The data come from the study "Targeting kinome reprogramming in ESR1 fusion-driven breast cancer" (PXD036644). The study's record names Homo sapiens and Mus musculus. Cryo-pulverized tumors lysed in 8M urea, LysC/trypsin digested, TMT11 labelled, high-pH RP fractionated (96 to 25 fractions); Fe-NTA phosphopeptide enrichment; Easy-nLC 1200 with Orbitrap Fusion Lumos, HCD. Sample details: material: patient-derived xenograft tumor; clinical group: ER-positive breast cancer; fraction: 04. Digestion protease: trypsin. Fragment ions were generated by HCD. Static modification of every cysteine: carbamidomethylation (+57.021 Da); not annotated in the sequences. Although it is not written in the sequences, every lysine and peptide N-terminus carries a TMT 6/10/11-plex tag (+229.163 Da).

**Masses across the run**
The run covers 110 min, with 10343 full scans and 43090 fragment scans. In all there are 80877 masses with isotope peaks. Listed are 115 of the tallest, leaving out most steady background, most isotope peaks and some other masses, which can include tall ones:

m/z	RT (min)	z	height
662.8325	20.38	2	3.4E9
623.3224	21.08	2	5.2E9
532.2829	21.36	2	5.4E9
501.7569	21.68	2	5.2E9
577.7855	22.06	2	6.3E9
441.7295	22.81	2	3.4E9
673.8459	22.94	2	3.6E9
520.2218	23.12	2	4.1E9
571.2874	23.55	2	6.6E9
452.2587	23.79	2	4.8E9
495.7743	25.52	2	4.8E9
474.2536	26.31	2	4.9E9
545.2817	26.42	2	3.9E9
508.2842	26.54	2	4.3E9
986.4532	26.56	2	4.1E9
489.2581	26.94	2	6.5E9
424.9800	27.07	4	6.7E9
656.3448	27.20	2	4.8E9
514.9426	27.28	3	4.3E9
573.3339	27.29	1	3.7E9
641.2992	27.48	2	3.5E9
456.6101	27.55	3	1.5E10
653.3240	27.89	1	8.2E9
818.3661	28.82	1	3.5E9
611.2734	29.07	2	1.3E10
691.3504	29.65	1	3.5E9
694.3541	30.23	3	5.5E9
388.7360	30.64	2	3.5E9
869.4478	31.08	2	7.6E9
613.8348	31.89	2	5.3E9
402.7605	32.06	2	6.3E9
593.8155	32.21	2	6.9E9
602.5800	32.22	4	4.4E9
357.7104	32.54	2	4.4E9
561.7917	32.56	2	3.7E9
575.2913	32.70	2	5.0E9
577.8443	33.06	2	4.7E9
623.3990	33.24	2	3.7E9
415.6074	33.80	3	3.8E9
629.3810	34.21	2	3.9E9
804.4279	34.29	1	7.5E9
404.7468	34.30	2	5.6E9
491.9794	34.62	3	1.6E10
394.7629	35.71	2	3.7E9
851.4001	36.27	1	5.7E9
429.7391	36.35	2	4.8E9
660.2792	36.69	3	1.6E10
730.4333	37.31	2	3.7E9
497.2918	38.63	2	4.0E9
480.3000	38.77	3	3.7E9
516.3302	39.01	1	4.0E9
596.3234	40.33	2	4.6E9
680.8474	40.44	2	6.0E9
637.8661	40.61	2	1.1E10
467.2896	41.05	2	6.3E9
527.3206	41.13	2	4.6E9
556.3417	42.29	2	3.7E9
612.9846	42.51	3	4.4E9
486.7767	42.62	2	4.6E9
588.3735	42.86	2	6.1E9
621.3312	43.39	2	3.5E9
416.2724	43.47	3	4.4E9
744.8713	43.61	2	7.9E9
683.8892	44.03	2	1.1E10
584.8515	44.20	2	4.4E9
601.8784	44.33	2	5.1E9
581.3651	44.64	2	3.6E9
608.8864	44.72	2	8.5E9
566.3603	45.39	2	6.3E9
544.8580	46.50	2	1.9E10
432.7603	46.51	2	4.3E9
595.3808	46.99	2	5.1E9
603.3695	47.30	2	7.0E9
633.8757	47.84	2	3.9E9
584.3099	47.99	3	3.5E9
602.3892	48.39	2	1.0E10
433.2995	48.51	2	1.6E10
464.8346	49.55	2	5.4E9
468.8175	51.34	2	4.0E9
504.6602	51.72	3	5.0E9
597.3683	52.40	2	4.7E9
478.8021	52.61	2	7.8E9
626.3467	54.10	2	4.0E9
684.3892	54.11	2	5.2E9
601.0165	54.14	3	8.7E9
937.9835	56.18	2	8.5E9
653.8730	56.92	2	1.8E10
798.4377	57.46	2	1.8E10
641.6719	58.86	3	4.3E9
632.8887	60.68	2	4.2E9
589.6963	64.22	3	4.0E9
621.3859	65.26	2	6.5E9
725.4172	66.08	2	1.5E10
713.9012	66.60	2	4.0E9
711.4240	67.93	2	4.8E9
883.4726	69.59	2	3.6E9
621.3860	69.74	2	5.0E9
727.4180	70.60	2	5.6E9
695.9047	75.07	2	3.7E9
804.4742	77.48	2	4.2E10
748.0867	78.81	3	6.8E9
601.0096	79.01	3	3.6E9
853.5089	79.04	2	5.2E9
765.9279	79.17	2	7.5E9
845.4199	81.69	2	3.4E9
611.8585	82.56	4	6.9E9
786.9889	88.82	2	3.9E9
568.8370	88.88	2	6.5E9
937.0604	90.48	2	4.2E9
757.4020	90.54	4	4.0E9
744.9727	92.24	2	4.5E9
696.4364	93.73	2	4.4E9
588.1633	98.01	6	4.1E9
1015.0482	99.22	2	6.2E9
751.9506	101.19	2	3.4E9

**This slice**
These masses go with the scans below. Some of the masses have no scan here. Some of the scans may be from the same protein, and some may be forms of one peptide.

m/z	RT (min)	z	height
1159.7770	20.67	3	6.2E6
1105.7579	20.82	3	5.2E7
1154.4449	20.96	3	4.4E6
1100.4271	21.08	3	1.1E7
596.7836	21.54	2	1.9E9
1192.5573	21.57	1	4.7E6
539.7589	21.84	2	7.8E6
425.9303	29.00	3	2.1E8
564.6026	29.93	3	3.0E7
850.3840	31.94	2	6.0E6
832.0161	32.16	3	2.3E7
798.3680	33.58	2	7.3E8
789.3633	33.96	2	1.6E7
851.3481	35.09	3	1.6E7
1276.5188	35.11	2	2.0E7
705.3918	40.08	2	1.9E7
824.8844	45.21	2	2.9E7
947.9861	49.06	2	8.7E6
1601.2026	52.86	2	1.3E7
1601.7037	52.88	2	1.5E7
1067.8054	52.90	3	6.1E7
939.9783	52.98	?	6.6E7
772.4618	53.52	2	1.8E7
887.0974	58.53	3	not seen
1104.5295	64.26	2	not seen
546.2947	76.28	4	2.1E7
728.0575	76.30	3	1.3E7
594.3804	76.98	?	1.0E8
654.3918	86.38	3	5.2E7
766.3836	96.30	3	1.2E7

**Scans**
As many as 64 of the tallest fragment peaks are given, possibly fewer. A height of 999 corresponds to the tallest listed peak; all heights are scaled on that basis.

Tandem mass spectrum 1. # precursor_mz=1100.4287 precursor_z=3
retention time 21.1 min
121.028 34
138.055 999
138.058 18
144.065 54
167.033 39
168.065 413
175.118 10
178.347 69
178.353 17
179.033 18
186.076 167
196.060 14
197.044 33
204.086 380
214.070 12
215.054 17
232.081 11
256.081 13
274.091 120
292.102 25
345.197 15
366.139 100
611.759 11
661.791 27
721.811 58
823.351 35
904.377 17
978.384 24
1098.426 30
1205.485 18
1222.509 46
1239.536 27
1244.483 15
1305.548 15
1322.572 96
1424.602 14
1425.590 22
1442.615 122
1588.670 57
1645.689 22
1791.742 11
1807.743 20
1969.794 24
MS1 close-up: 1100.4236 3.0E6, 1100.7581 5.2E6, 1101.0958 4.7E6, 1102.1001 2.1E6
Putative IDs:
- DACGN(+2059.73)GTCR [90%]
Protein: Fibrillin-1 (Fbn1, Q61554, Mus musculus)
Fragment matches: ox HexNAc fragment = 138.055 | ox HexNAc fragment = 144.065 | ox HexNAc-2H2O = 168.065 | y1 = 175.118 | ox HexNAc-H2O = 186.076 | ox HexNAc = 204.086 | ox NeuAc-H2O = 274.091 | ox NeuAc = 292.102 | b1 = 345.197 | ox HexHexNAc = 366.139 | Y1 2+ = 721.811 | Y2 2+ = 823.351 | Y3 2+ = 904.377 | Y0 = 1239.536 | Y1 = 1442.615 | Y1+Fuc = 1588.670 | Y2 = 1645.689 | Y2+Fuc = 1791.742 | Y3 = 1807.743 | Y4 = 1969.794

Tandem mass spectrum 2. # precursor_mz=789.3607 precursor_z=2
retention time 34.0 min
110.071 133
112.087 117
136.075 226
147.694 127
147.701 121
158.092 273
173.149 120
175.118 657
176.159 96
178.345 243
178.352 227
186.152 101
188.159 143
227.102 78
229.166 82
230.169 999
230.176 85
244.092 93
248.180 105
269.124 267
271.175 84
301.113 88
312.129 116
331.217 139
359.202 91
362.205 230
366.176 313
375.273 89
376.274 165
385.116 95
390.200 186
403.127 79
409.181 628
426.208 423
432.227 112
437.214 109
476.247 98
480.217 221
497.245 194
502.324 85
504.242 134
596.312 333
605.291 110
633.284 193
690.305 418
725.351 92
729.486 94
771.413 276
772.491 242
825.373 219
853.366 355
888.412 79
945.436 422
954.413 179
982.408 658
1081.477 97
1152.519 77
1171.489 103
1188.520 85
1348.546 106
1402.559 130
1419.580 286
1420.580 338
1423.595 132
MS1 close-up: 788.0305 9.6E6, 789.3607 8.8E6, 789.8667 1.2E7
Putative IDs:
- CNEGYEVAPD(-18.01)GR [85%]
Protein: Fibrillin-1 (Fbn1, Q61554, Mus musculus)
Fragment matches: immonium R-NH3 = 112.087 | immonium Y = 136.075 | y1-NH3 = 158.092 | y1 = 175.118 | whole tag = 230.169 | int(NE) = 244.092 | int(NEG) = 301.113 | y3-NH3 = 312.129 | a1 = 362.205 | b1 = 390.200 | y4-NH3 = 409.181 | y4 = 426.208 | a2 = 476.247 | y5-NH3 = 480.217 | y5 = 497.245 | b2 = 504.242 | y6 = 596.312 | a3 = 605.291 | b3 = 633.284 | b4 = 690.305 | y7 = 725.351 | a5 = 825.373 | b5 = 853.366 | y8 = 888.412 | y9 = 945.436 | a6 = 954.413 | b6 = 982.408 | b7 = 1081.477 | b8 = 1152.519 | y11-NH3 = 1171.489 | y11 = 1188.520

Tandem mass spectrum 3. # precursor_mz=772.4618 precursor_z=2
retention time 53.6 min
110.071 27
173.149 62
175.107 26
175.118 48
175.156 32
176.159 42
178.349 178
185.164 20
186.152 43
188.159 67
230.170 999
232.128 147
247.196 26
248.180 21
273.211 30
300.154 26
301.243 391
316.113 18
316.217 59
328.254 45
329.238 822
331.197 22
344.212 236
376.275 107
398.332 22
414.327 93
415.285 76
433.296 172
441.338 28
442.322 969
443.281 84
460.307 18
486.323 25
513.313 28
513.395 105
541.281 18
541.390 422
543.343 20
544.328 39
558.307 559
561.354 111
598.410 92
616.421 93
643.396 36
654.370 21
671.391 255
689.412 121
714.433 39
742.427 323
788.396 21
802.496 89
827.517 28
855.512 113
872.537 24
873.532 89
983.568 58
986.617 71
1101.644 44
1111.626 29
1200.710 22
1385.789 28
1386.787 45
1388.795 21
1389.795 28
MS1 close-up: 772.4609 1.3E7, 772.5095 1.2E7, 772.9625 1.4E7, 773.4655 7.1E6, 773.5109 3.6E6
Putative IDs:
- NVDLAIQQGK [99%]
Protein: DmX-like protein 1 (DMXL1, Q9Y485, Homo sapiens)
Fragment matches: whole tag = 230.170 | int(DLA) = 300.154 | a1 = 316.217 | b1 = 344.212 | y1 = 376.275 | a2 = 415.285 | y2 = 433.296 | b2 = 443.281 | b3-NH3 = 541.281 | y3-H2O = 543.343 | y3-NH3 = 544.328 | b3 = 558.307 | y3 = 561.354 | a4 = 643.396 | b4-NH3 = 654.370 | b4 = 671.391 | y4 = 689.412 | a5 = 714.433 | b5 = 742.427 | y5 = 802.496 | a6 = 827.517 | b6 = 855.512 | y6 = 873.532 | b7 = 983.568 | y7 = 986.617 | y8 = 1101.644 | b8 = 1111.626 | y9 = 1200.710

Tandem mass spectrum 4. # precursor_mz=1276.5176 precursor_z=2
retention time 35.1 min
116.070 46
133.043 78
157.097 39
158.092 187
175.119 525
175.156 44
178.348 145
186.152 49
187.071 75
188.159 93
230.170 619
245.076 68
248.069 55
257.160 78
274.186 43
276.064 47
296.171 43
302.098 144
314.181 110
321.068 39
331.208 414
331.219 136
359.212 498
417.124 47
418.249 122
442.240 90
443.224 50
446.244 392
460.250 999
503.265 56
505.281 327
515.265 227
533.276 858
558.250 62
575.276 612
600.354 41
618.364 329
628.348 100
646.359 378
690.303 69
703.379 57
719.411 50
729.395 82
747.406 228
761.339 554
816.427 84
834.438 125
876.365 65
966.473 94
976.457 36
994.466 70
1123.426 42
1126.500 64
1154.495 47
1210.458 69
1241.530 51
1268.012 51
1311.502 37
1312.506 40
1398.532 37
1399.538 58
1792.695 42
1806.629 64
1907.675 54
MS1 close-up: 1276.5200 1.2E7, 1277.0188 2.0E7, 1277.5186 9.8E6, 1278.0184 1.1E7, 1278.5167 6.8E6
Putative IDs:
- ESSITSCCSTSSCDADDEGVR [99%]
Protein: Leucine carboxyl methyltransferase 1 (LCMT1, Q9UIC8, Homo sapiens)
Fragment matches: immonium C(cam) = 133.043 | int(GV) = 157.097 | y1-NH3 = 158.092 | y1 = 175.119 | int(DA) = 187.071 | whole tag = 230.170 | int(DE) = 245.076 | int(SC) = 248.069 | y2-NH3 = 257.160 | y2 = 274.186 | int(CD) = 276.064 | int(DAD) = 302.098 | y3-NH3 = 314.181 | int(CC) = 321.068 | y3 = 331.208 | a1 = 331.219 | b1 = 359.212 | int(DADD) = 417.124 | a2 = 418.249 | y4-H2O = 442.240 | y4-NH3 = 443.224 | b2 = 446.244 | y4 = 460.250 | a3 = 505.281 | b3-H2O = 515.265 | b3 = 533.276 | y5-NH3 = 558.250 | y5 = 575.276 | a4 = 618.364 | b4-H2O = 628.348 | b4 = 646.359 | y6 = 690.303 | a5 = 719.411 | b5-H2O = 729.395 | b5 = 747.406 | y7 = 761.339 | b6-H2O = 816.427 | b6 = 834.438 | y8 = 876.365 | a7 = 966.473 | b7-H2O = 976.457 | b7 = 994.466 | y10 = 1123.426 | a8 = 1126.500 | b8 = 1154.495 | y11 = 1210.458 | b9 = 1241.530 | prec-NH3 2+ = 1268.012 | y12 = 1311.502 | y12 M+1 = 1312.506 | y13 = 1398.532 | y13 M+1 = 1399.538

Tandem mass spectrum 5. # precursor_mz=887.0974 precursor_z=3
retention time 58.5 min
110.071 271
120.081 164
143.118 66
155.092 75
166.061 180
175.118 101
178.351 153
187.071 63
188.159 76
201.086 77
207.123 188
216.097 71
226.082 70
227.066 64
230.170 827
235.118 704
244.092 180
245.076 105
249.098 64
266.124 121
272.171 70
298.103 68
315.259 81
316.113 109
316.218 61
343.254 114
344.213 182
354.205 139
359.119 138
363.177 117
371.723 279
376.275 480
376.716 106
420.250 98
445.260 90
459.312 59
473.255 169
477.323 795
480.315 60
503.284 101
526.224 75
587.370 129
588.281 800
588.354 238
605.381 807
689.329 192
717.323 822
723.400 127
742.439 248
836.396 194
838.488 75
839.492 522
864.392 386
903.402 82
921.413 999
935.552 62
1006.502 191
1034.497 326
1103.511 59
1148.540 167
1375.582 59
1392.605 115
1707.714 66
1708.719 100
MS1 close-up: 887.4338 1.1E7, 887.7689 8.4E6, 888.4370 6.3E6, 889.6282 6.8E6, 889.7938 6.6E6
Putative IDs:
- NEDEFGLNEDAEDLPHQTK [99%]
Protein: DmX-like protein 1 (DMXL1, Q9Y485, Homo sapiens)
Fragment matches: immonium H = 110.071 | immonium F = 120.081 | int(DA) = 187.071 | int(AE) = 201.086 | int(PH-CO) = 207.123 | int(NE-CO) = 216.097 | int(NE-H2O) = 226.082 | int(ED-H2O) = 227.066 | whole tag = 230.170 | int(PH) = 235.118 | int(NE) = 244.092 | int(ED) = 245.076 | int(HQ) = 266.124 | int(EDA-H2O) = 298.103 | int(EDA) = 316.113 | a1 = 316.218 | b1 = 344.213 | int(NED) = 359.119 | int(PHQ) = 363.177 | y4 2+ = 371.723 | y1 = 376.275 | y5 2+ = 420.250 | a2 = 445.260 | y2-H2O = 459.312 | b2 = 473.255 | y2 = 477.323 | y3-H2O = 587.370 | b3 = 588.281 | y3-NH3 = 588.354 | y3 = 605.381 | a4 = 689.329 | b4 = 717.323 | y4 = 742.439 | a5 = 836.396 | y5 = 839.492 | b5 = 864.392 | b6-H2O = 903.402 | b6 = 921.413 | y6-NH3 = 935.552 | a7 = 1006.502 | b7 = 1034.497 | b8 = 1148.540 | b10-NH3 = 1375.582 | b10 = 1392.605 | b13 = 1707.714 | b13 M+1 = 1708.719

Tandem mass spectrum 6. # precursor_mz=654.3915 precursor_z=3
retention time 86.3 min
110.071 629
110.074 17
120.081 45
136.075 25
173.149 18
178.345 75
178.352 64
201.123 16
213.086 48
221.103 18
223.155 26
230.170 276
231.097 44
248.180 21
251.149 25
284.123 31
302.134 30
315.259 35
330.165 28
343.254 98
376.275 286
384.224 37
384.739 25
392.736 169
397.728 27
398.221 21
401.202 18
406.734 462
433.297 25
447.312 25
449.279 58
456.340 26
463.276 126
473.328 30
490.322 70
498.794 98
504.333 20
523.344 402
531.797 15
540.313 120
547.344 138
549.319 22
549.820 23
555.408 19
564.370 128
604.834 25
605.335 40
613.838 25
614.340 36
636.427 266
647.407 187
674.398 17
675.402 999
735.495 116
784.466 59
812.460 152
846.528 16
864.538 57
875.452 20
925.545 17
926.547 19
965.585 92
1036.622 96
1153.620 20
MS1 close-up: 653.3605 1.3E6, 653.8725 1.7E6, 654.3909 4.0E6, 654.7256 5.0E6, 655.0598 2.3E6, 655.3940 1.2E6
Putative IDs:
- LFGQHLATEVIFK [99%]
Protein: Torsin-1B (TOR1B, O14657, Homo sapiens)
Fragment matches: immonium H = 110.071 | immonium F = 120.081 | int(TE-H2O) = 213.086 | int(HL-CO) = 223.155 | whole tag = 230.170 | int(TE) = 231.097 | int(HL) = 251.149 | int(ATE-H2O) = 284.123 | int(ATE) = 302.134 | a1 = 315.259 | int(TEV) = 330.165 | b1 = 343.254 | y1 = 376.275 | b5-H2O 2+ = 397.728 | b5-NH3 2+ = 398.221 | int(ATEV) = 401.202 | b5 2+ = 406.734 | b6 2+ = 463.276 | b2 = 490.322 | b7 2+ = 498.794 | y2 = 523.344 | b8-H2O 2+ = 540.313 | b3 = 547.344 | b8 2+ = 549.319 | b8 2+ M+1 = 549.820 | b9-H2O 2+ = 604.834 | b9 2+ = 613.838 | b9 2+ M+1 = 614.340 | y3 = 636.427 | a4 = 647.407 | b4 = 675.402 | y4 = 735.495 | a5 = 784.466 | b5 = 812.460 | y5-H2O = 846.528 | y5 = 864.538 | b6 = 925.545 | b6 M+1 = 926.547 | y6 = 965.585 | y7 = 1036.622

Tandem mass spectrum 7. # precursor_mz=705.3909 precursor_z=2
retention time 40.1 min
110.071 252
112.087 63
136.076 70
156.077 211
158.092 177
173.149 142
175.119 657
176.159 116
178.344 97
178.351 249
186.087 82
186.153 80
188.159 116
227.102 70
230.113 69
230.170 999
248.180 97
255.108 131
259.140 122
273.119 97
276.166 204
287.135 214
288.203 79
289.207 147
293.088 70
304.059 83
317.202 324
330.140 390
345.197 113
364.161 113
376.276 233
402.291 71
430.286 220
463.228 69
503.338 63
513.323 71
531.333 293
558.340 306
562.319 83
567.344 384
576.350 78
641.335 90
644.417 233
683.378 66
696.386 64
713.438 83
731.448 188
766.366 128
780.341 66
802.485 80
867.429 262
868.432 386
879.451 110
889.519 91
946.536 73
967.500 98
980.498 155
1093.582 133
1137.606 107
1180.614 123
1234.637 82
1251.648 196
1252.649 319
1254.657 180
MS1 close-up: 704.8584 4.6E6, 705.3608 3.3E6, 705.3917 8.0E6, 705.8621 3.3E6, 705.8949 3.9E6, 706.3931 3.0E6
Putative IDs:
- SLTISASGSTTR [99%]
Protein: DmX-like protein 1 (DMXL1, Q9Y485, Homo sapiens)
Fragment matches: immonium R-NH3 = 112.087 | y1-NH3 = 158.092 | y1 = 175.119 | whole tag = 230.170 | y2-NH3 = 259.140 | y2 = 276.166 | a1 = 289.207 | b1 = 317.202 | a2 = 402.291 | b2 = 430.286 | a3 = 503.338 | b3-H2O = 513.323 | b3 = 531.333 | b4 = 644.417 | prec-H2O 2+ = 696.386 | b5-H2O = 713.438 | b5 = 731.448 | y8 = 766.366 | b6 = 802.485 | y9 = 879.451 | b7 = 889.519 | b8 = 946.536 | y10 = 980.498 | y11 = 1093.582

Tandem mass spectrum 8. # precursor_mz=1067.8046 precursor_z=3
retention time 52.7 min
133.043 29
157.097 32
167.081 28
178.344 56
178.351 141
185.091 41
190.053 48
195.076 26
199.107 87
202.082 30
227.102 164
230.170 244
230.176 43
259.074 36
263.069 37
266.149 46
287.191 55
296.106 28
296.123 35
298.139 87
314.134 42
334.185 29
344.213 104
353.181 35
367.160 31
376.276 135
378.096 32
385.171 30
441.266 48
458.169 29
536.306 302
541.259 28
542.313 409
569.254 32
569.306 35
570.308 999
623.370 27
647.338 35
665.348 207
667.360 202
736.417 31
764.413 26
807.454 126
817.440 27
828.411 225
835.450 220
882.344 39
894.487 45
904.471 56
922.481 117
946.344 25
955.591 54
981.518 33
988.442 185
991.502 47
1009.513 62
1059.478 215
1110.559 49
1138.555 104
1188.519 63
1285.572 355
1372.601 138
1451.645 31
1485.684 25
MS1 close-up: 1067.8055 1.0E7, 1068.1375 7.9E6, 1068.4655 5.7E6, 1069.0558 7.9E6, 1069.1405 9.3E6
Putative IDs:
- GGPEPPASSEM(+15.99)DDNSLSPEACYECK [99%]
Protein: Fibrillin-1 (Fbn1, Q61554, Mus musculus)
Fragment matches: immonium C(cam) = 133.043 | int(SP-CO) = 157.097 | int(SP-H2O) = 167.081 | int(SP) = 185.091 | int(PE-CO) = 199.107 | int(NS) = 202.082 | int(PE) = 227.102 | whole tag = 230.170 | int(M(+15.99)D) = 263.069 | int(PPA) = 266.149 | b1 = 287.191 | int(SPE-H2O) = 296.123 | int(PEA) = 298.139 | int(SPE) = 314.134 | b2 = 344.213 | int(PPAS) = 353.181 | y1 = 376.276 | int(M(+15.99)DD) = 378.096 | int(SPEA) = 385.171 | b3 = 441.266 | int(PEAC) = 458.169 | y2 = 536.306 | a4 = 542.313 | int(PPASSE) = 569.254 | b4 = 570.308 | y3-H2O = 647.338 | y3 = 665.348 | b5 = 667.360 | a6 = 736.417 | b6 = 764.413 | a7 = 807.454 | b7-H2O = 817.440 | y4 = 828.411 | b7 = 835.450 | a8 = 894.487 | b8-H2O = 904.471 | b8 = 922.481 | a9 = 981.518 | y5 = 988.442 | b9-H2O = 991.502 | b9 = 1009.513 | y6 = 1059.478 | a10 = 1110.559 | b10 = 1138.555 | y7 = 1188.519 | y9 = 1372.601 | b13-CH4SO = 1451.645 | y10 = 1485.684

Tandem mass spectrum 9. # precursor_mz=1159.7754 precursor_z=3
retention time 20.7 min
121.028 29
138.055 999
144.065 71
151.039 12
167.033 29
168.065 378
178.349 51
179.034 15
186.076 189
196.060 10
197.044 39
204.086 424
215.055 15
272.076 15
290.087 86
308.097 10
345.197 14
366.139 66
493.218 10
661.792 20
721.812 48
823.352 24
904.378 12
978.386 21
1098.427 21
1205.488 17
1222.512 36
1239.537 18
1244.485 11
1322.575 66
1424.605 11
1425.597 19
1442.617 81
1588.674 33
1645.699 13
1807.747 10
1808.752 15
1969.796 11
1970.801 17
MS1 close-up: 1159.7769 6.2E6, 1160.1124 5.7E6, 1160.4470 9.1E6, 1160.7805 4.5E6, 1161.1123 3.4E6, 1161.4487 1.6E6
Putative IDs:
- DACGN(+2237.78)GTCR [90%]
Protein: Fibrillin-1 (Fbn1, Q61554, Mus musculus)
Fragment matches: ox HexNAc fragment = 138.055 | ox HexNAc fragment = 144.065 | ox HexNAc-2H2O = 168.065 | ox HexNAc-H2O = 186.076 | ox HexNAc = 204.086 | ox NeuGc-H2O = 290.087 | ox NeuGc = 308.097 | b1 = 345.197 | ox HexHexNAc = 366.139 | y4 = 493.218 | Y1 2+ = 721.812 | Y2 2+ = 823.352 | Y3 2+ = 904.378 | Y0 = 1239.537 | Y1 = 1442.617 | Y1+Fuc = 1588.674 | Y2 = 1645.699 | Y3 = 1807.747 | Y3 M+1 = 1808.752 | Y4 = 1969.796 | Y4 M+1 = 1970.801

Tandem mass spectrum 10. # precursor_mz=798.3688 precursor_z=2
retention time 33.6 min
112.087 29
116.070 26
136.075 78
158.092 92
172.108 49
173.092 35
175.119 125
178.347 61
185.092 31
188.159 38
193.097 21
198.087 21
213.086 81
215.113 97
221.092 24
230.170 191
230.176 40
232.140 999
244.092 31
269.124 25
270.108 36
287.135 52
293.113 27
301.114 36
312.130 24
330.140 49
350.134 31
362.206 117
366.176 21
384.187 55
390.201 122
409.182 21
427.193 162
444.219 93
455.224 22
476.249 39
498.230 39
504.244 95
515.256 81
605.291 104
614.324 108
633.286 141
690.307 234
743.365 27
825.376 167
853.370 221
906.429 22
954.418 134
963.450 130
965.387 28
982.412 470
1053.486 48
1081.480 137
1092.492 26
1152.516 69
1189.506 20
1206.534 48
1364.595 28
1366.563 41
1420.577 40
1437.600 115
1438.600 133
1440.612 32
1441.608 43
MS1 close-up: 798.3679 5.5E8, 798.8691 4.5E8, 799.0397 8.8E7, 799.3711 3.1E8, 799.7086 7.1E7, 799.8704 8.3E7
Relative to scan 2, this peptide measures about 18.02 Da heavier. Shared peaks include that scan's b2, b3, b4, b5, b6, b7, b8 and y1. Moved by the same mass: that scan's y4 to 444.219, y5 to 515.256, y6 to 614.324, y7 to 743.365, y8 to 906.429.
Putative IDs:
- CNEGYEVAPDGR [99%]
Protein: Fibrillin-1 (Fbn1, Q61554, Mus musculus)
Fragment matches: immonium R-NH3 = 112.087 | immonium Y = 136.075 | y1-NH3 = 158.092 | y1 = 175.119 | int(PD-CO) = 185.092 | int(GY-CO) = 193.097 | int(PD) = 213.086 | y2-NH3 = 215.113 | int(GY) = 221.092 | whole tag = 230.170 | y2 = 232.140 | int(NE) = 244.092 | int(PDG) = 270.108 | int(YE) = 293.113 | int(NEG) = 301.114 | y3-NH3 = 330.140 | int(EGY) = 350.134 | a1 = 362.206 | b1 = 390.201 | y4-NH3 = 427.193 | y4 = 444.219 | a2 = 476.249 | y5-NH3 = 498.230 | b2 = 504.244 | y5 = 515.256 | a3 = 605.291 | y6 = 614.324 | b3 = 633.286 | b4 = 690.307 | y7 = 743.365 | a5 = 825.376 | b5 = 853.370 | y8 = 906.429 | a6 = 954.418 | y9 = 963.450 | b6-NH3 = 965.387 | b6 = 982.412 | a7 = 1053.486 | b7 = 1081.480 | y10 = 1092.492 | b8 = 1152.516 | y11-NH3 = 1189.506 | y11 = 1206.534 | b10 = 1364.595

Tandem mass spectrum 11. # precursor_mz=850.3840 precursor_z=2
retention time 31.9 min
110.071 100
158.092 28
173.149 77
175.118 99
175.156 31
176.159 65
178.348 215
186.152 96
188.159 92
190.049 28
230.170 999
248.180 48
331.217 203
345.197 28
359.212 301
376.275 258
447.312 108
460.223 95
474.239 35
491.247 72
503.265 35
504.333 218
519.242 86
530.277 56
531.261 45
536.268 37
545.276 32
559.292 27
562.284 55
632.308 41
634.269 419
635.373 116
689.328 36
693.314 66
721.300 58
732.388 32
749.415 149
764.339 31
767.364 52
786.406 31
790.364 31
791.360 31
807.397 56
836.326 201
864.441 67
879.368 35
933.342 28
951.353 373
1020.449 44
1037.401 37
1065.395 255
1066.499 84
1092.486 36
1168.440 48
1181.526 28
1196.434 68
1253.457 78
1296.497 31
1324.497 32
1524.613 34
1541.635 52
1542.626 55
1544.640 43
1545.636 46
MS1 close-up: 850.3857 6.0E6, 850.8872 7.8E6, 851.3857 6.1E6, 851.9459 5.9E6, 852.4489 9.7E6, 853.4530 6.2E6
Putative IDs:
- ECDSDDNMGAK [99%]
Protein: E3 SUMO-protein ligase ZNF451 (ZNF451, Q9Y4E5, Homo sapiens)
Fragment matches: whole tag = 230.170 | a1 = 331.217 | b1 = 359.212 | y1 = 376.275 | y2 = 447.312 | a2 = 491.247 | y3 = 504.333 | b2 = 519.242 | b3 = 634.269 | y4 = 635.373 | b4 = 721.300 | y5-NH3 = 732.388 | y5 = 749.415 | b5 = 836.326 | y6 = 864.441 | b6-H2O = 933.342 | b6 = 951.353 | a7 = 1037.401 | b7 = 1065.395 | y8 = 1066.499 | a8 = 1168.440 | y9 = 1181.526 | b8 = 1196.434 | b9 = 1253.457 | a10 = 1296.497 | b10 = 1324.497

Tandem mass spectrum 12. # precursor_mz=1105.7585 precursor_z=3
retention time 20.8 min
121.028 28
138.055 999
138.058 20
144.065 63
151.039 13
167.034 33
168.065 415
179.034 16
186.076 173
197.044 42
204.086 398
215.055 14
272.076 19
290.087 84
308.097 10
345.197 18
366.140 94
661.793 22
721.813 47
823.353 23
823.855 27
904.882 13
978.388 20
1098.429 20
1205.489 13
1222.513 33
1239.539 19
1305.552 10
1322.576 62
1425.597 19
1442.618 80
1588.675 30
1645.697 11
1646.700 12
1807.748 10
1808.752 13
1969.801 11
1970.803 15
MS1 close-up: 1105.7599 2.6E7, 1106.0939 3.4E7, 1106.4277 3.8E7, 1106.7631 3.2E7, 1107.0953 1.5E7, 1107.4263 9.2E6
Putative IDs: none found

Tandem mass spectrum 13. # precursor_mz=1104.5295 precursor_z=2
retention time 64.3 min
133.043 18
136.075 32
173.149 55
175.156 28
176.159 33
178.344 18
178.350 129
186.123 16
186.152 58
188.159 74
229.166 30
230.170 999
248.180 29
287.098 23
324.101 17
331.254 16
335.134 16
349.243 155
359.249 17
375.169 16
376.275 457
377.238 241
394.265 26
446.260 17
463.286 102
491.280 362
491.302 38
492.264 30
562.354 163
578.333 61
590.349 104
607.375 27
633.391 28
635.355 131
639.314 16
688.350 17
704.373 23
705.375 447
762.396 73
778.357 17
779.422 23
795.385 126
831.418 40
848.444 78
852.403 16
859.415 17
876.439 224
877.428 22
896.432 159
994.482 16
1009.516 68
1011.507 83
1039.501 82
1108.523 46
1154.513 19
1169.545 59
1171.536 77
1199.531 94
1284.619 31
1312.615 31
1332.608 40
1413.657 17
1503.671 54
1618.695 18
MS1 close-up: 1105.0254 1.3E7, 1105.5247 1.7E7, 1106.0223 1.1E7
Putative IDs:
- FNVDGNYCLTCGSDK [99%]
Protein: WD repeat domain-containing protein 83 (WDR83, Q9BRX9, Homo sapiens)
Fragment matches: immonium C(cam) = 133.043 | immonium Y = 136.075 | whole tag = 230.170 | int(DGN) = 287.098 | int(YC) = 324.101 | int(GNY) = 335.134 | a1 = 349.243 | y1-NH3 = 359.249 | int(CLT) = 375.169 | y1 = 376.275 | b1 = 377.238 | a2 = 463.286 | b2 = 491.280 | y2 = 491.302 | a3 = 562.354 | y3 = 578.333 | b3 = 590.349 | y4 = 635.355 | b4-NH3 = 688.350 | b4 = 705.375 | b5 = 762.396 | y5-NH3 = 778.357 | y5 = 795.385 | a6 = 848.444 | b6-NH3 = 859.415 | b6 = 876.439 | y6 = 896.432 | y7 = 1009.516 | a7 = 1011.507 | b7 = 1039.501 | y8 = 1169.545 | a8 = 1171.536 | b8 = 1199.531 | a9 = 1284.619 | b9 = 1312.615 | y9 = 1332.608 | b10 = 1413.657 | y11 = 1503.671 | y12 = 1618.695

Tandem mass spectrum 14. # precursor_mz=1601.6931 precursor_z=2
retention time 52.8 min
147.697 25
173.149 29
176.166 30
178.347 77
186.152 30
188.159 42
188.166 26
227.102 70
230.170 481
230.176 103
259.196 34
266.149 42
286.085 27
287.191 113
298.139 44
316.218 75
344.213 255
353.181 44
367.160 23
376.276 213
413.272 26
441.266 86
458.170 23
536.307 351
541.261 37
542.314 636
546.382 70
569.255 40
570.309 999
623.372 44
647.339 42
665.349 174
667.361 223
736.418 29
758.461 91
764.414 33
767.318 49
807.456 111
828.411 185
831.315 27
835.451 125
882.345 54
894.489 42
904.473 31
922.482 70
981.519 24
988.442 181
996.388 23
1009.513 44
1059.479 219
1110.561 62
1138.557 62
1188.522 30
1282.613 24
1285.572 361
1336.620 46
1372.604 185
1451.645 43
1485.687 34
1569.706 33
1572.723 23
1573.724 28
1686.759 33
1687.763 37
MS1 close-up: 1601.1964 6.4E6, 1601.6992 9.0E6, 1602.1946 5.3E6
Against scan 8, the neutral mass is about 0.98 Da heavier. The peaks in common include scan 8's y2, y3, y4, y5, y6, y7, y9 and y10.
Putative IDs:
- GGPEPPASSEM(+15.99)DDN(+0.98)SLSPEACYECK [75%]
- GGPEPPASSEM(+15.99)DDNSLSPEACYECK via the M+1 peak [15%]
Deamidation and a 13C precursor both add about 1 Da.
Protein: Fibrillin-1 (Fbn1, Q61554, Mus musculus)
Fragment matches (first sequence): int(PE) = 227.102 | whole tag = 230.170 | a1 = 259.196 | int(PPA) = 266.149 | b1 = 287.191 | int(PEA) = 298.139 | a2 = 316.218 | b2 = 344.213 | int(PPAS) = 353.181 | y1 = 376.276 | a3 = 413.272 | b3 = 441.266 | int(PEAC) = 458.170 | y2 = 536.307 | a4 = 542.314 | int(PPASSE) = 569.255 | b4 = 570.309 | y3-H2O = 647.339 | y3 = 665.349 | b5 = 667.361 | a6 = 736.418 | b6 = 764.414 | a7 = 807.456 | y4 = 828.411 | b7 = 835.451 | a8 = 894.489 | b8-H2O = 904.473 | b8 = 922.482 | a9 = 981.519 | y5 = 988.442 | b9 = 1009.513 | y6 = 1059.479 | a10 = 1110.561 | b10 = 1138.557 | y7 = 1188.522 | b12-CH4SO = 1336.620 | y9 = 1372.604 | b13-CH4SO = 1451.645 | y10 = 1485.687 | prec-CH4SO 2+ = 1569.706 | y11 = 1572.723 | y11 M+1 = 1573.724 | y12 = 1687.763

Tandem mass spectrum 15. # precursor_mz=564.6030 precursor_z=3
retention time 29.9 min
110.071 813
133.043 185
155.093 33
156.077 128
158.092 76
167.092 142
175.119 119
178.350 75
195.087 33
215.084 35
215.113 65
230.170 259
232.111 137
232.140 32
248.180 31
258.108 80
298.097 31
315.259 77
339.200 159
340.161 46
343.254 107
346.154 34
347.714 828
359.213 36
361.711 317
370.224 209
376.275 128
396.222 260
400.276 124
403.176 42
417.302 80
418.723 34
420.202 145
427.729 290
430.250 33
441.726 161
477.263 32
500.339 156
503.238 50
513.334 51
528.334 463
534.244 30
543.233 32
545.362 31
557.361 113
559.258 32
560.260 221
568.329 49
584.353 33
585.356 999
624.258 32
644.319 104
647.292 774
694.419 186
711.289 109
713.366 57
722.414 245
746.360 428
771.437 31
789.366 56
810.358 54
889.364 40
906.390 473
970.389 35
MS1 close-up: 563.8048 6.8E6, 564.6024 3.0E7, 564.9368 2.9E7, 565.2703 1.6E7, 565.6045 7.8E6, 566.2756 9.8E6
Putative IDs:
- IGQGHCVSGM(+15.99)GMGR [99%]
Protein: Fibrillin-1 (Fbn1, Q61554, Mus musculus)
Fragment matches: immonium H = 110.071 | immonium C(cam) = 133.043 | y1-NH3 = 158.092 | int(GH-CO) = 167.092 | y1 = 175.119 | int(GH) = 195.087 | y2-NH3 = 215.113 | whole tag = 230.170 | y2 = 232.140 | int(HC) = 298.097 | a1 = 315.259 | b1 = 343.254 | y3-NH3 = 346.154 | b5 2+ = 361.711 | b2 = 400.276 | y4-NH3 = 403.176 | y4 = 420.202 | b6 2+ = 441.726 | a3 = 500.339 | y5-CH4SO = 503.238 | b3 = 528.334 | a4 = 557.361 | y6-CH4SO = 560.260 | b4-NH3 = 568.329 | b4 = 585.356 | y6 = 624.258 | y7-CH4SO = 647.292 | a5 = 694.419 | y7 = 711.289 | b5 = 722.414 | y8-CH4SO = 746.360 | y8 = 810.358 | y9-CH4SO = 906.390 | y9 = 970.389

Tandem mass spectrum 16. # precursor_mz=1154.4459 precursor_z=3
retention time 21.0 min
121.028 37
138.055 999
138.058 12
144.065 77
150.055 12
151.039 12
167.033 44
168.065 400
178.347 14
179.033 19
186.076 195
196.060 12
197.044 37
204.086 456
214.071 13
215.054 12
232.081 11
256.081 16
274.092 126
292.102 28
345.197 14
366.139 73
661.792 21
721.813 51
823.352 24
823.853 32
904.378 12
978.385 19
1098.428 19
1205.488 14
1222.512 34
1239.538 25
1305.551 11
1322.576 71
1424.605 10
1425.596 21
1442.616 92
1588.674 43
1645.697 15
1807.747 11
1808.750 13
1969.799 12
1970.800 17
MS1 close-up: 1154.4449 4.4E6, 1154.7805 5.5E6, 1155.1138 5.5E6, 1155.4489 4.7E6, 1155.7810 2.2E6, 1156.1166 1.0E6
Putative IDs: no peptide assigned

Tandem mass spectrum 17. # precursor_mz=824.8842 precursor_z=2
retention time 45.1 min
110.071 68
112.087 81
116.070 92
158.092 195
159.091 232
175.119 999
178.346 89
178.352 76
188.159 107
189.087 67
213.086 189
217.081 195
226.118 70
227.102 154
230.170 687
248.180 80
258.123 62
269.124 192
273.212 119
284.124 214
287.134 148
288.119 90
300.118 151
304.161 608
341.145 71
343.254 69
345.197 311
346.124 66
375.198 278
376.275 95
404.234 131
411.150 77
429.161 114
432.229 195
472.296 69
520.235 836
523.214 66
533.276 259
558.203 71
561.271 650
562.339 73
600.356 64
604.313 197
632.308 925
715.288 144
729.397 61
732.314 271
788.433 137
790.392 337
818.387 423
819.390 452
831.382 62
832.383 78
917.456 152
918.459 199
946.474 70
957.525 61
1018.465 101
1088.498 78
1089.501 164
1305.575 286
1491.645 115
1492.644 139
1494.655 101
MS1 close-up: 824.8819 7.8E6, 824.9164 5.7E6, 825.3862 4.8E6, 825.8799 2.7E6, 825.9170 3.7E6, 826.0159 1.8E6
Putative IDs:
- DSEAWVPDSEER [99%]
Protein: Coiled-coil domain-containing protein 97 (CCDC97, Q96F63, Homo sapiens)
Fragment matches: immonium R-NH3 = 112.087 | y1-NH3 = 158.092 | immonium W = 159.091 | y1 = 175.119 | int(SE-CO) = 189.087 | int(PD) = 213.086 | int(SE) = 217.081 | whole tag = 230.170 | int(AW) = 258.123 | y2-NH3 = 287.134 | int(SEA) = 288.119 | int(PDS) = 300.118 | y2 = 304.161 | b1 = 345.197 | int(SEE) = 346.124 | a2 = 404.234 | int(PDSE) = 429.161 | b2 = 432.229 | y4 = 520.235 | a3 = 533.276 | int(PDSEE) = 558.203 | b3 = 561.271 | a4 = 604.313 | b4 = 632.308 | y6-NH3 = 715.288 | y6 = 732.314 | a5 = 790.392 | b5 = 818.387 | y7 = 831.382 | b6 = 917.456 | y9 = 1088.498

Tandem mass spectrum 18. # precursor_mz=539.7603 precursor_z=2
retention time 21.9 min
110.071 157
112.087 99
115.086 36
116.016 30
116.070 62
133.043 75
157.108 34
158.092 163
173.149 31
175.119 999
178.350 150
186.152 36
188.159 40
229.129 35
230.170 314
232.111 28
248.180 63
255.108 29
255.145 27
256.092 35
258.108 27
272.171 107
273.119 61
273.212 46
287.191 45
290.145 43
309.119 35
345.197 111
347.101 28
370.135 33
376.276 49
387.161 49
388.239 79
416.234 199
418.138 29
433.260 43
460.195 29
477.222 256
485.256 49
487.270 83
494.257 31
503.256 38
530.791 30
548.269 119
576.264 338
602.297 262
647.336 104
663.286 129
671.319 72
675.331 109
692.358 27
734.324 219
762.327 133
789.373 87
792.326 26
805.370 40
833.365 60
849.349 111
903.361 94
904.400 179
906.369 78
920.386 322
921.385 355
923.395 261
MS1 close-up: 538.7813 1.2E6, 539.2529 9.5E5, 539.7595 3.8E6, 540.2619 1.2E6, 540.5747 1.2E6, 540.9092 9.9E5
Putative IDs:
- GECVNDR [99%]
Protein: Fibrillin-1 (Fbn1, Q61554, Mus musculus)
Fragment matches: immonium R-NH3 = 112.087 | immonium C(cam) = 133.043 | y1-H2O = 157.108 | y1-NH3 = 158.092 | y1 = 175.119 | whole tag = 230.170 | y2-NH3 = 273.119 | b1 = 287.191 | y2 = 290.145 | y3-NH3 = 387.161 | a2 = 388.239 | b2 = 416.234 | y4 = 503.256 | a3 = 548.269 | b3 = 576.264 | a4 = 647.336 | y5 = 663.286 | b4 = 675.331 | b5 = 789.373 | y6 = 792.326 | b6 = 904.400

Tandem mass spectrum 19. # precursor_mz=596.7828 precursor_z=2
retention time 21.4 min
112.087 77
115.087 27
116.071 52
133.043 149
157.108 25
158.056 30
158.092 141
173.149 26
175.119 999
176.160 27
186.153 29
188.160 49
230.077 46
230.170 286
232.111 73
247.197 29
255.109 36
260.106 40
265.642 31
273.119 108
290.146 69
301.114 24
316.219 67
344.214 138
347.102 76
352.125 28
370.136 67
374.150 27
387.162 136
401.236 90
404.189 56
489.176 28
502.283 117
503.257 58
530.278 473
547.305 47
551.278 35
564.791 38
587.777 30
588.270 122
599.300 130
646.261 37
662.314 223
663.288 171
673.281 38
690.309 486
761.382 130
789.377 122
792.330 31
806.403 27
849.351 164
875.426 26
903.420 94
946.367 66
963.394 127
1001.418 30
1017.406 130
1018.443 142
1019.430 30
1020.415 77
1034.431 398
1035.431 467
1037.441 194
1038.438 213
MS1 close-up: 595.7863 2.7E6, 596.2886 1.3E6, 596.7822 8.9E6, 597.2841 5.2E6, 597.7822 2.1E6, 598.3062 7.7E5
Compared with scan 18, this peptide measures about 114.04 Da heavier. Recurring here: scan 18's y1, y2, y4, y5 and y6. Moved by the same mass: scan 18's b1 to 401.236 (b2 here), b2 to 530.278 (b3 here), b3 to 690.309 (b4 here), b4 to 789.377 (b5 here), b5 to 903.420 (b6 here).
Putative IDs:
- NGECVNDR [99%]
Protein: Fibrillin-1 (Fbn1, Q61554, Mus musculus)
Fragment matches: immonium R-NH3 = 112.087 | immonium C(cam) = 133.043 | y1-H2O = 157.108 | y1-NH3 = 158.092 | y1 = 175.119 | int(ND) = 230.077 | whole tag = 230.170 | int(CV-CO) = 232.111 | int(CV) = 260.106 | y2-NH3 = 273.119 | y2 = 290.146 | a1 = 316.219 | b1 = 344.214 | int(GEC) = 347.102 | int(CVN) = 374.150 | y3-NH3 = 387.162 | b2 = 401.236 | y3 = 404.189 | int(CVND) = 489.176 | a3 = 502.283 | y4 = 503.257 | b3 = 530.278 | prec-H2O 2+ = 587.777 | prec-NH3 2+ = 588.270 | y5-NH3 = 646.261 | a4 = 662.314 | y5 = 663.288 | b4-NH3 = 673.281 | b4 = 690.309 | a5 = 761.382 | b5 = 789.377 | y6 = 792.330 | y7 = 849.351 | a6 = 875.426 | b6 = 903.420 | b7-NH3 = 1001.418 | b7 = 1018.443

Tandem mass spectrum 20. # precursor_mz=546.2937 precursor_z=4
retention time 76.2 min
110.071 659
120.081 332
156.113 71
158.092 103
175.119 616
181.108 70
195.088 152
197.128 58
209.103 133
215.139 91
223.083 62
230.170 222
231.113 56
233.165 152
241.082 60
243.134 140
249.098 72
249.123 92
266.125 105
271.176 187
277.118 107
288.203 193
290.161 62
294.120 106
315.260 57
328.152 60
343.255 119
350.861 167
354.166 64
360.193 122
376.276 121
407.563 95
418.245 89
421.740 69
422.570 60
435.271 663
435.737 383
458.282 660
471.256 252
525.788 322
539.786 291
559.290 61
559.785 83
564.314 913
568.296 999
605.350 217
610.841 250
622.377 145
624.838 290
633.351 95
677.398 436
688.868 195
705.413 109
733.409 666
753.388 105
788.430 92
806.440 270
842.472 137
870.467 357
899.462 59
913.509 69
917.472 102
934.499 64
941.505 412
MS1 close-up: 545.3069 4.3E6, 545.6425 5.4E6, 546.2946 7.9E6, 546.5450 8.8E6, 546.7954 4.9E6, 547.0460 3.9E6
Putative IDs:
- IDFQHAHGLQELEFIR [99%]
Protein: E3 SUMO-protein ligase ZNF451 (ZNF451, Q9Y4E5, Homo sapiens)
Fragment matches: immonium H = 110.071 | immonium F = 120.081 | y1-NH3 = 158.092 | y1 = 175.119 | int(HA-CO) = 181.108 | int(HG) = 195.088 | int(HA) = 209.103 | int(EL-CO) = 215.139 | whole tag = 230.170 | int(EL) = 243.134 | int(EF-CO) = 249.123 | int(QH) = 266.125 | y2-NH3 = 271.176 | int(EF) = 277.118 | y2 = 288.203 | a1 = 315.260 | b1 = 343.255 | b7 3+ = 360.193 | y3-NH3 = 418.245 | y3 = 435.271 | b5 2+ = 435.737 | b2 = 458.282 | b6 2+ = 471.256 | b7 2+ = 539.786 | b8-H2O 2+ = 559.290 | b8-NH3 2+ = 559.785 | y4 = 564.314 | b8 2+ = 568.296 | b3 = 605.350 | b9 2+ = 624.838 | y5 = 677.398 | b10 2+ = 688.868 | a4 = 705.413 | b4 = 733.409 | b11 2+ = 753.388 | y6-H2O = 788.430 | y6 = 806.440 | a5 = 842.472 | b5 = 870.467 | a6 = 913.509 | y7-NH3 = 917.472 | y7 = 934.499 | b6 = 941.505

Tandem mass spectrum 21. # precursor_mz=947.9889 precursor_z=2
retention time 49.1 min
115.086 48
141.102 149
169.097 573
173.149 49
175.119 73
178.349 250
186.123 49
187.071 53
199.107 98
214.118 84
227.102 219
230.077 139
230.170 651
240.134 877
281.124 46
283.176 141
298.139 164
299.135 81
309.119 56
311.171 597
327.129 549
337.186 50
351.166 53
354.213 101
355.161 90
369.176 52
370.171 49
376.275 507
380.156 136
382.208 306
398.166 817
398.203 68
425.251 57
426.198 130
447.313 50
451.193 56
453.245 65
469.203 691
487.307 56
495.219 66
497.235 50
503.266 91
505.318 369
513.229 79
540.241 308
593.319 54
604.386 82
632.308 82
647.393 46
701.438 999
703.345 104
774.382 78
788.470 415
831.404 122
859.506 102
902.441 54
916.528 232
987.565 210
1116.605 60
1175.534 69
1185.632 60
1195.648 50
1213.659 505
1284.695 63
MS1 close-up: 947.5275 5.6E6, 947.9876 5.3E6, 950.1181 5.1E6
Putative IDs: unassigned

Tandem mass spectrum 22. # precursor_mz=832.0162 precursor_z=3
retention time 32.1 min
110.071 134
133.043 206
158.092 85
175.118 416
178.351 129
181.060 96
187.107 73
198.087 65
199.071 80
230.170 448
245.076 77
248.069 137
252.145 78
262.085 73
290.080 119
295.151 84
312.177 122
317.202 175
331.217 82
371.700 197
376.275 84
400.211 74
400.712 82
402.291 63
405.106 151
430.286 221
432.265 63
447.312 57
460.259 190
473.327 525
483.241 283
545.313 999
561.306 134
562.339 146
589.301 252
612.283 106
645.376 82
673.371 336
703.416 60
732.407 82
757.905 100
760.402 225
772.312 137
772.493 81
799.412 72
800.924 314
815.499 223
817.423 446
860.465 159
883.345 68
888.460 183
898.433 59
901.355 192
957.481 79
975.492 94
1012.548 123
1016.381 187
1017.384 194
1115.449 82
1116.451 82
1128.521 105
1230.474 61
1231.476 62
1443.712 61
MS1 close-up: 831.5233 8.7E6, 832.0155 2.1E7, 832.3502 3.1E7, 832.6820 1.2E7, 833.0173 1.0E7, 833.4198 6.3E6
Putative IDs:
- SLDQSGASCEDVDECEGNHR [99%]
Protein: Fibrillin-1 (Fbn1, Q61554, Mus musculus)
Fragment matches: immonium H = 110.071 | immonium C(cam) = 133.043 | y1-NH3 = 158.092 | y1 = 175.118 | whole tag = 230.170 | int(ED) = 245.076 | int(SC) = 248.069 | int(CE-CO) = 262.085 | int(CE) = 290.080 | y2-NH3 = 295.151 | y2 = 312.177 | b1 = 317.202 | a2 = 402.291 | int(CED) = 405.106 | b2 = 430.286 | y4 = 483.241 | b3 = 545.313 | y5 = 612.283 | a4 = 645.376 | b4 = 673.371 | a5 = 732.407 | b5 = 760.402 | y6 = 772.312 | b6-H2O = 799.412 | b6 = 817.423 | a7 = 860.465 | y7-H2O = 883.345 | b7 = 888.460 | y7 = 901.355 | b8-H2O = 957.481 | b8 = 975.492 | y8 = 1016.381 | y8 M+1 = 1017.384 | y9 = 1115.449 | y9 M+1 = 1116.451 | y10 = 1230.474 | y10 M+1 = 1231.476

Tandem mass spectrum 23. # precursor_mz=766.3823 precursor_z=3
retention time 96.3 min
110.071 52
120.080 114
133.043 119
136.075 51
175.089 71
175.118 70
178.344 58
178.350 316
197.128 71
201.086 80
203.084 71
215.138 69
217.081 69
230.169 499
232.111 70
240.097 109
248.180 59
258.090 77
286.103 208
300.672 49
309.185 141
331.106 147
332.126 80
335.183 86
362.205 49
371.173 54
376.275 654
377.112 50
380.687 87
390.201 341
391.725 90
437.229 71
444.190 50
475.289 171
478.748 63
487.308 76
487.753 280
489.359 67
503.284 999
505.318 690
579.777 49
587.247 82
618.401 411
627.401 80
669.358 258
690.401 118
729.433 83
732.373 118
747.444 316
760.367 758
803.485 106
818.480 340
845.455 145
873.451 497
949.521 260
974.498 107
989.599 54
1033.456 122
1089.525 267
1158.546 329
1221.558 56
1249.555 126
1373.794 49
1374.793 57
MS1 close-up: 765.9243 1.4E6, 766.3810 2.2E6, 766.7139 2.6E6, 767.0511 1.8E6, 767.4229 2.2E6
Putative IDs:
- CIPCITDCVMAEIEK [99%]
Protein: rRNA-processing protein FCF1 homolog (FCF1, Q9Y324, Homo sapiens)
Fragment matches: immonium C(cam) = 133.043 | int(MA-CO) = 175.089 | int(IT-H2O) = 197.128 | int(AE) = 201.086 | int(MA) = 203.084 | int(IT) = 215.138 | int(TD) = 217.081 | whole tag = 230.169 | int(PC) = 258.090 | int(MAE) = 332.126 | a1 = 362.205 | int(IPC) = 371.173 | y1 = 376.275 | int(TDC) = 377.112 | b1 = 390.201 | a2 = 475.289 | y2-H2O = 487.308 | b2 = 503.284 | y2 = 505.318 | int(PCITD) = 587.247 | y3 = 618.401 | y4-H2O = 729.433 | a4 = 732.373 | y4 = 747.444 | b4 = 760.367 | y5 = 818.480 | a5 = 845.455 | b5 = 873.451 | y6 = 949.521 | b6 = 974.498 | b7 = 1089.525 | a8 = 1221.558 | b8 = 1249.555

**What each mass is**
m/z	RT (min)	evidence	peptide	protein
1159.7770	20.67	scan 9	DACGN(+2237.78)GTCR	Fbn1
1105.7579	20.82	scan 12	unknown	-
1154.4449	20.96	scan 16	unknown	-
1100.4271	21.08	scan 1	DACGN(+2059.73)GTCR	Fbn1
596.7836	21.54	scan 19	NGECVNDR	Fbn1
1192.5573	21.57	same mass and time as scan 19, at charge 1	NGECVNDR	Fbn1
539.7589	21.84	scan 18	GECVNDR	Fbn1
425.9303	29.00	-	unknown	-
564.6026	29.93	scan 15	IGQGHCVSGM(+15.99)GMGR	Fbn1
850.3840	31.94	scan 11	ECDSDDNMGAK	ZNF451
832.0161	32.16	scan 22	SLDQSGASCEDVDECEGNHR	Fbn1
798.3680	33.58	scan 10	CNEGYEVAPDGR	Fbn1
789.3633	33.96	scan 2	CNEGYEVAPD(-18.01)GR	Fbn1
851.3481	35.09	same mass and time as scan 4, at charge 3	ESSITSCCSTSSCDADDEGVR	LCMT1
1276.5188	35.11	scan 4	ESSITSCCSTSSCDADDEGVR	LCMT1
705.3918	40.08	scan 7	SLTISASGSTTR	DMXL1
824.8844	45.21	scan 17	DSEAWVPDSEER	CCDC97
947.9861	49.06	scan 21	unknown	-
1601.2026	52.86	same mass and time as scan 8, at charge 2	GGPEPPASSEM(+15.99)DDNSLSPEACYECK	Fbn1
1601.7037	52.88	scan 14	GGPEPPASSEM(+15.99)DDN(+0.98)SLSPEACYECK (uncertain)	Fbn1
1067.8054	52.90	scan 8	GGPEPPASSEM(+15.99)DDNSLSPEACYECK	Fbn1
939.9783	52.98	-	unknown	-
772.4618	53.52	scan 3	NVDLAIQQGK	DMXL1
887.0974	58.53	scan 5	NEDEFGLNEDAEDLPHQTK	DMXL1
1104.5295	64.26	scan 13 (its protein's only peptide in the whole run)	FNVDGNYCLTCGSDK	WDR83 (rests on one peptide)
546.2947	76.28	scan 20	IDFQHAHGLQELEFIR	ZNF451
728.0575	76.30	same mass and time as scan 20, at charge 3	IDFQHAHGLQELEFIR	ZNF451
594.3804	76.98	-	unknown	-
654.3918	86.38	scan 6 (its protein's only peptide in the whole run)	LFGQHLATEVIFK	TOR1B (rests on one peptide)
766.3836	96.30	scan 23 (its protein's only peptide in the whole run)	CIPCITDCVMAEIEK	FCF1 (rests on one peptide)

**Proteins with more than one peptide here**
- Scans 1, 2, 8, 9, 10, 14, 15, 18, 19 and 22: 7 peptides of Fibrillin-1 (Fbn1, Q61554, Mus musculus). These scans cover residues 1900-1908, 1960-1971, 2417-2424, 2559-2578 and 2683-2721 of its 2873 residues.
- Scans 3, 5 and 7: 3 peptides of DmX-like protein 1 (DMXL1, Q9Y485, Homo sapiens). These scans cover residues 554-563, 1373-1384 and 2090-2108 of its 3027 residues.
- Scans 11 and 20: 2 peptides of E3 SUMO-protein ligase ZNF451 (ZNF451, Q9Y4E5, Homo sapiens). These scans cover residues 107-122 and 1024-1034 of its 1061 residues.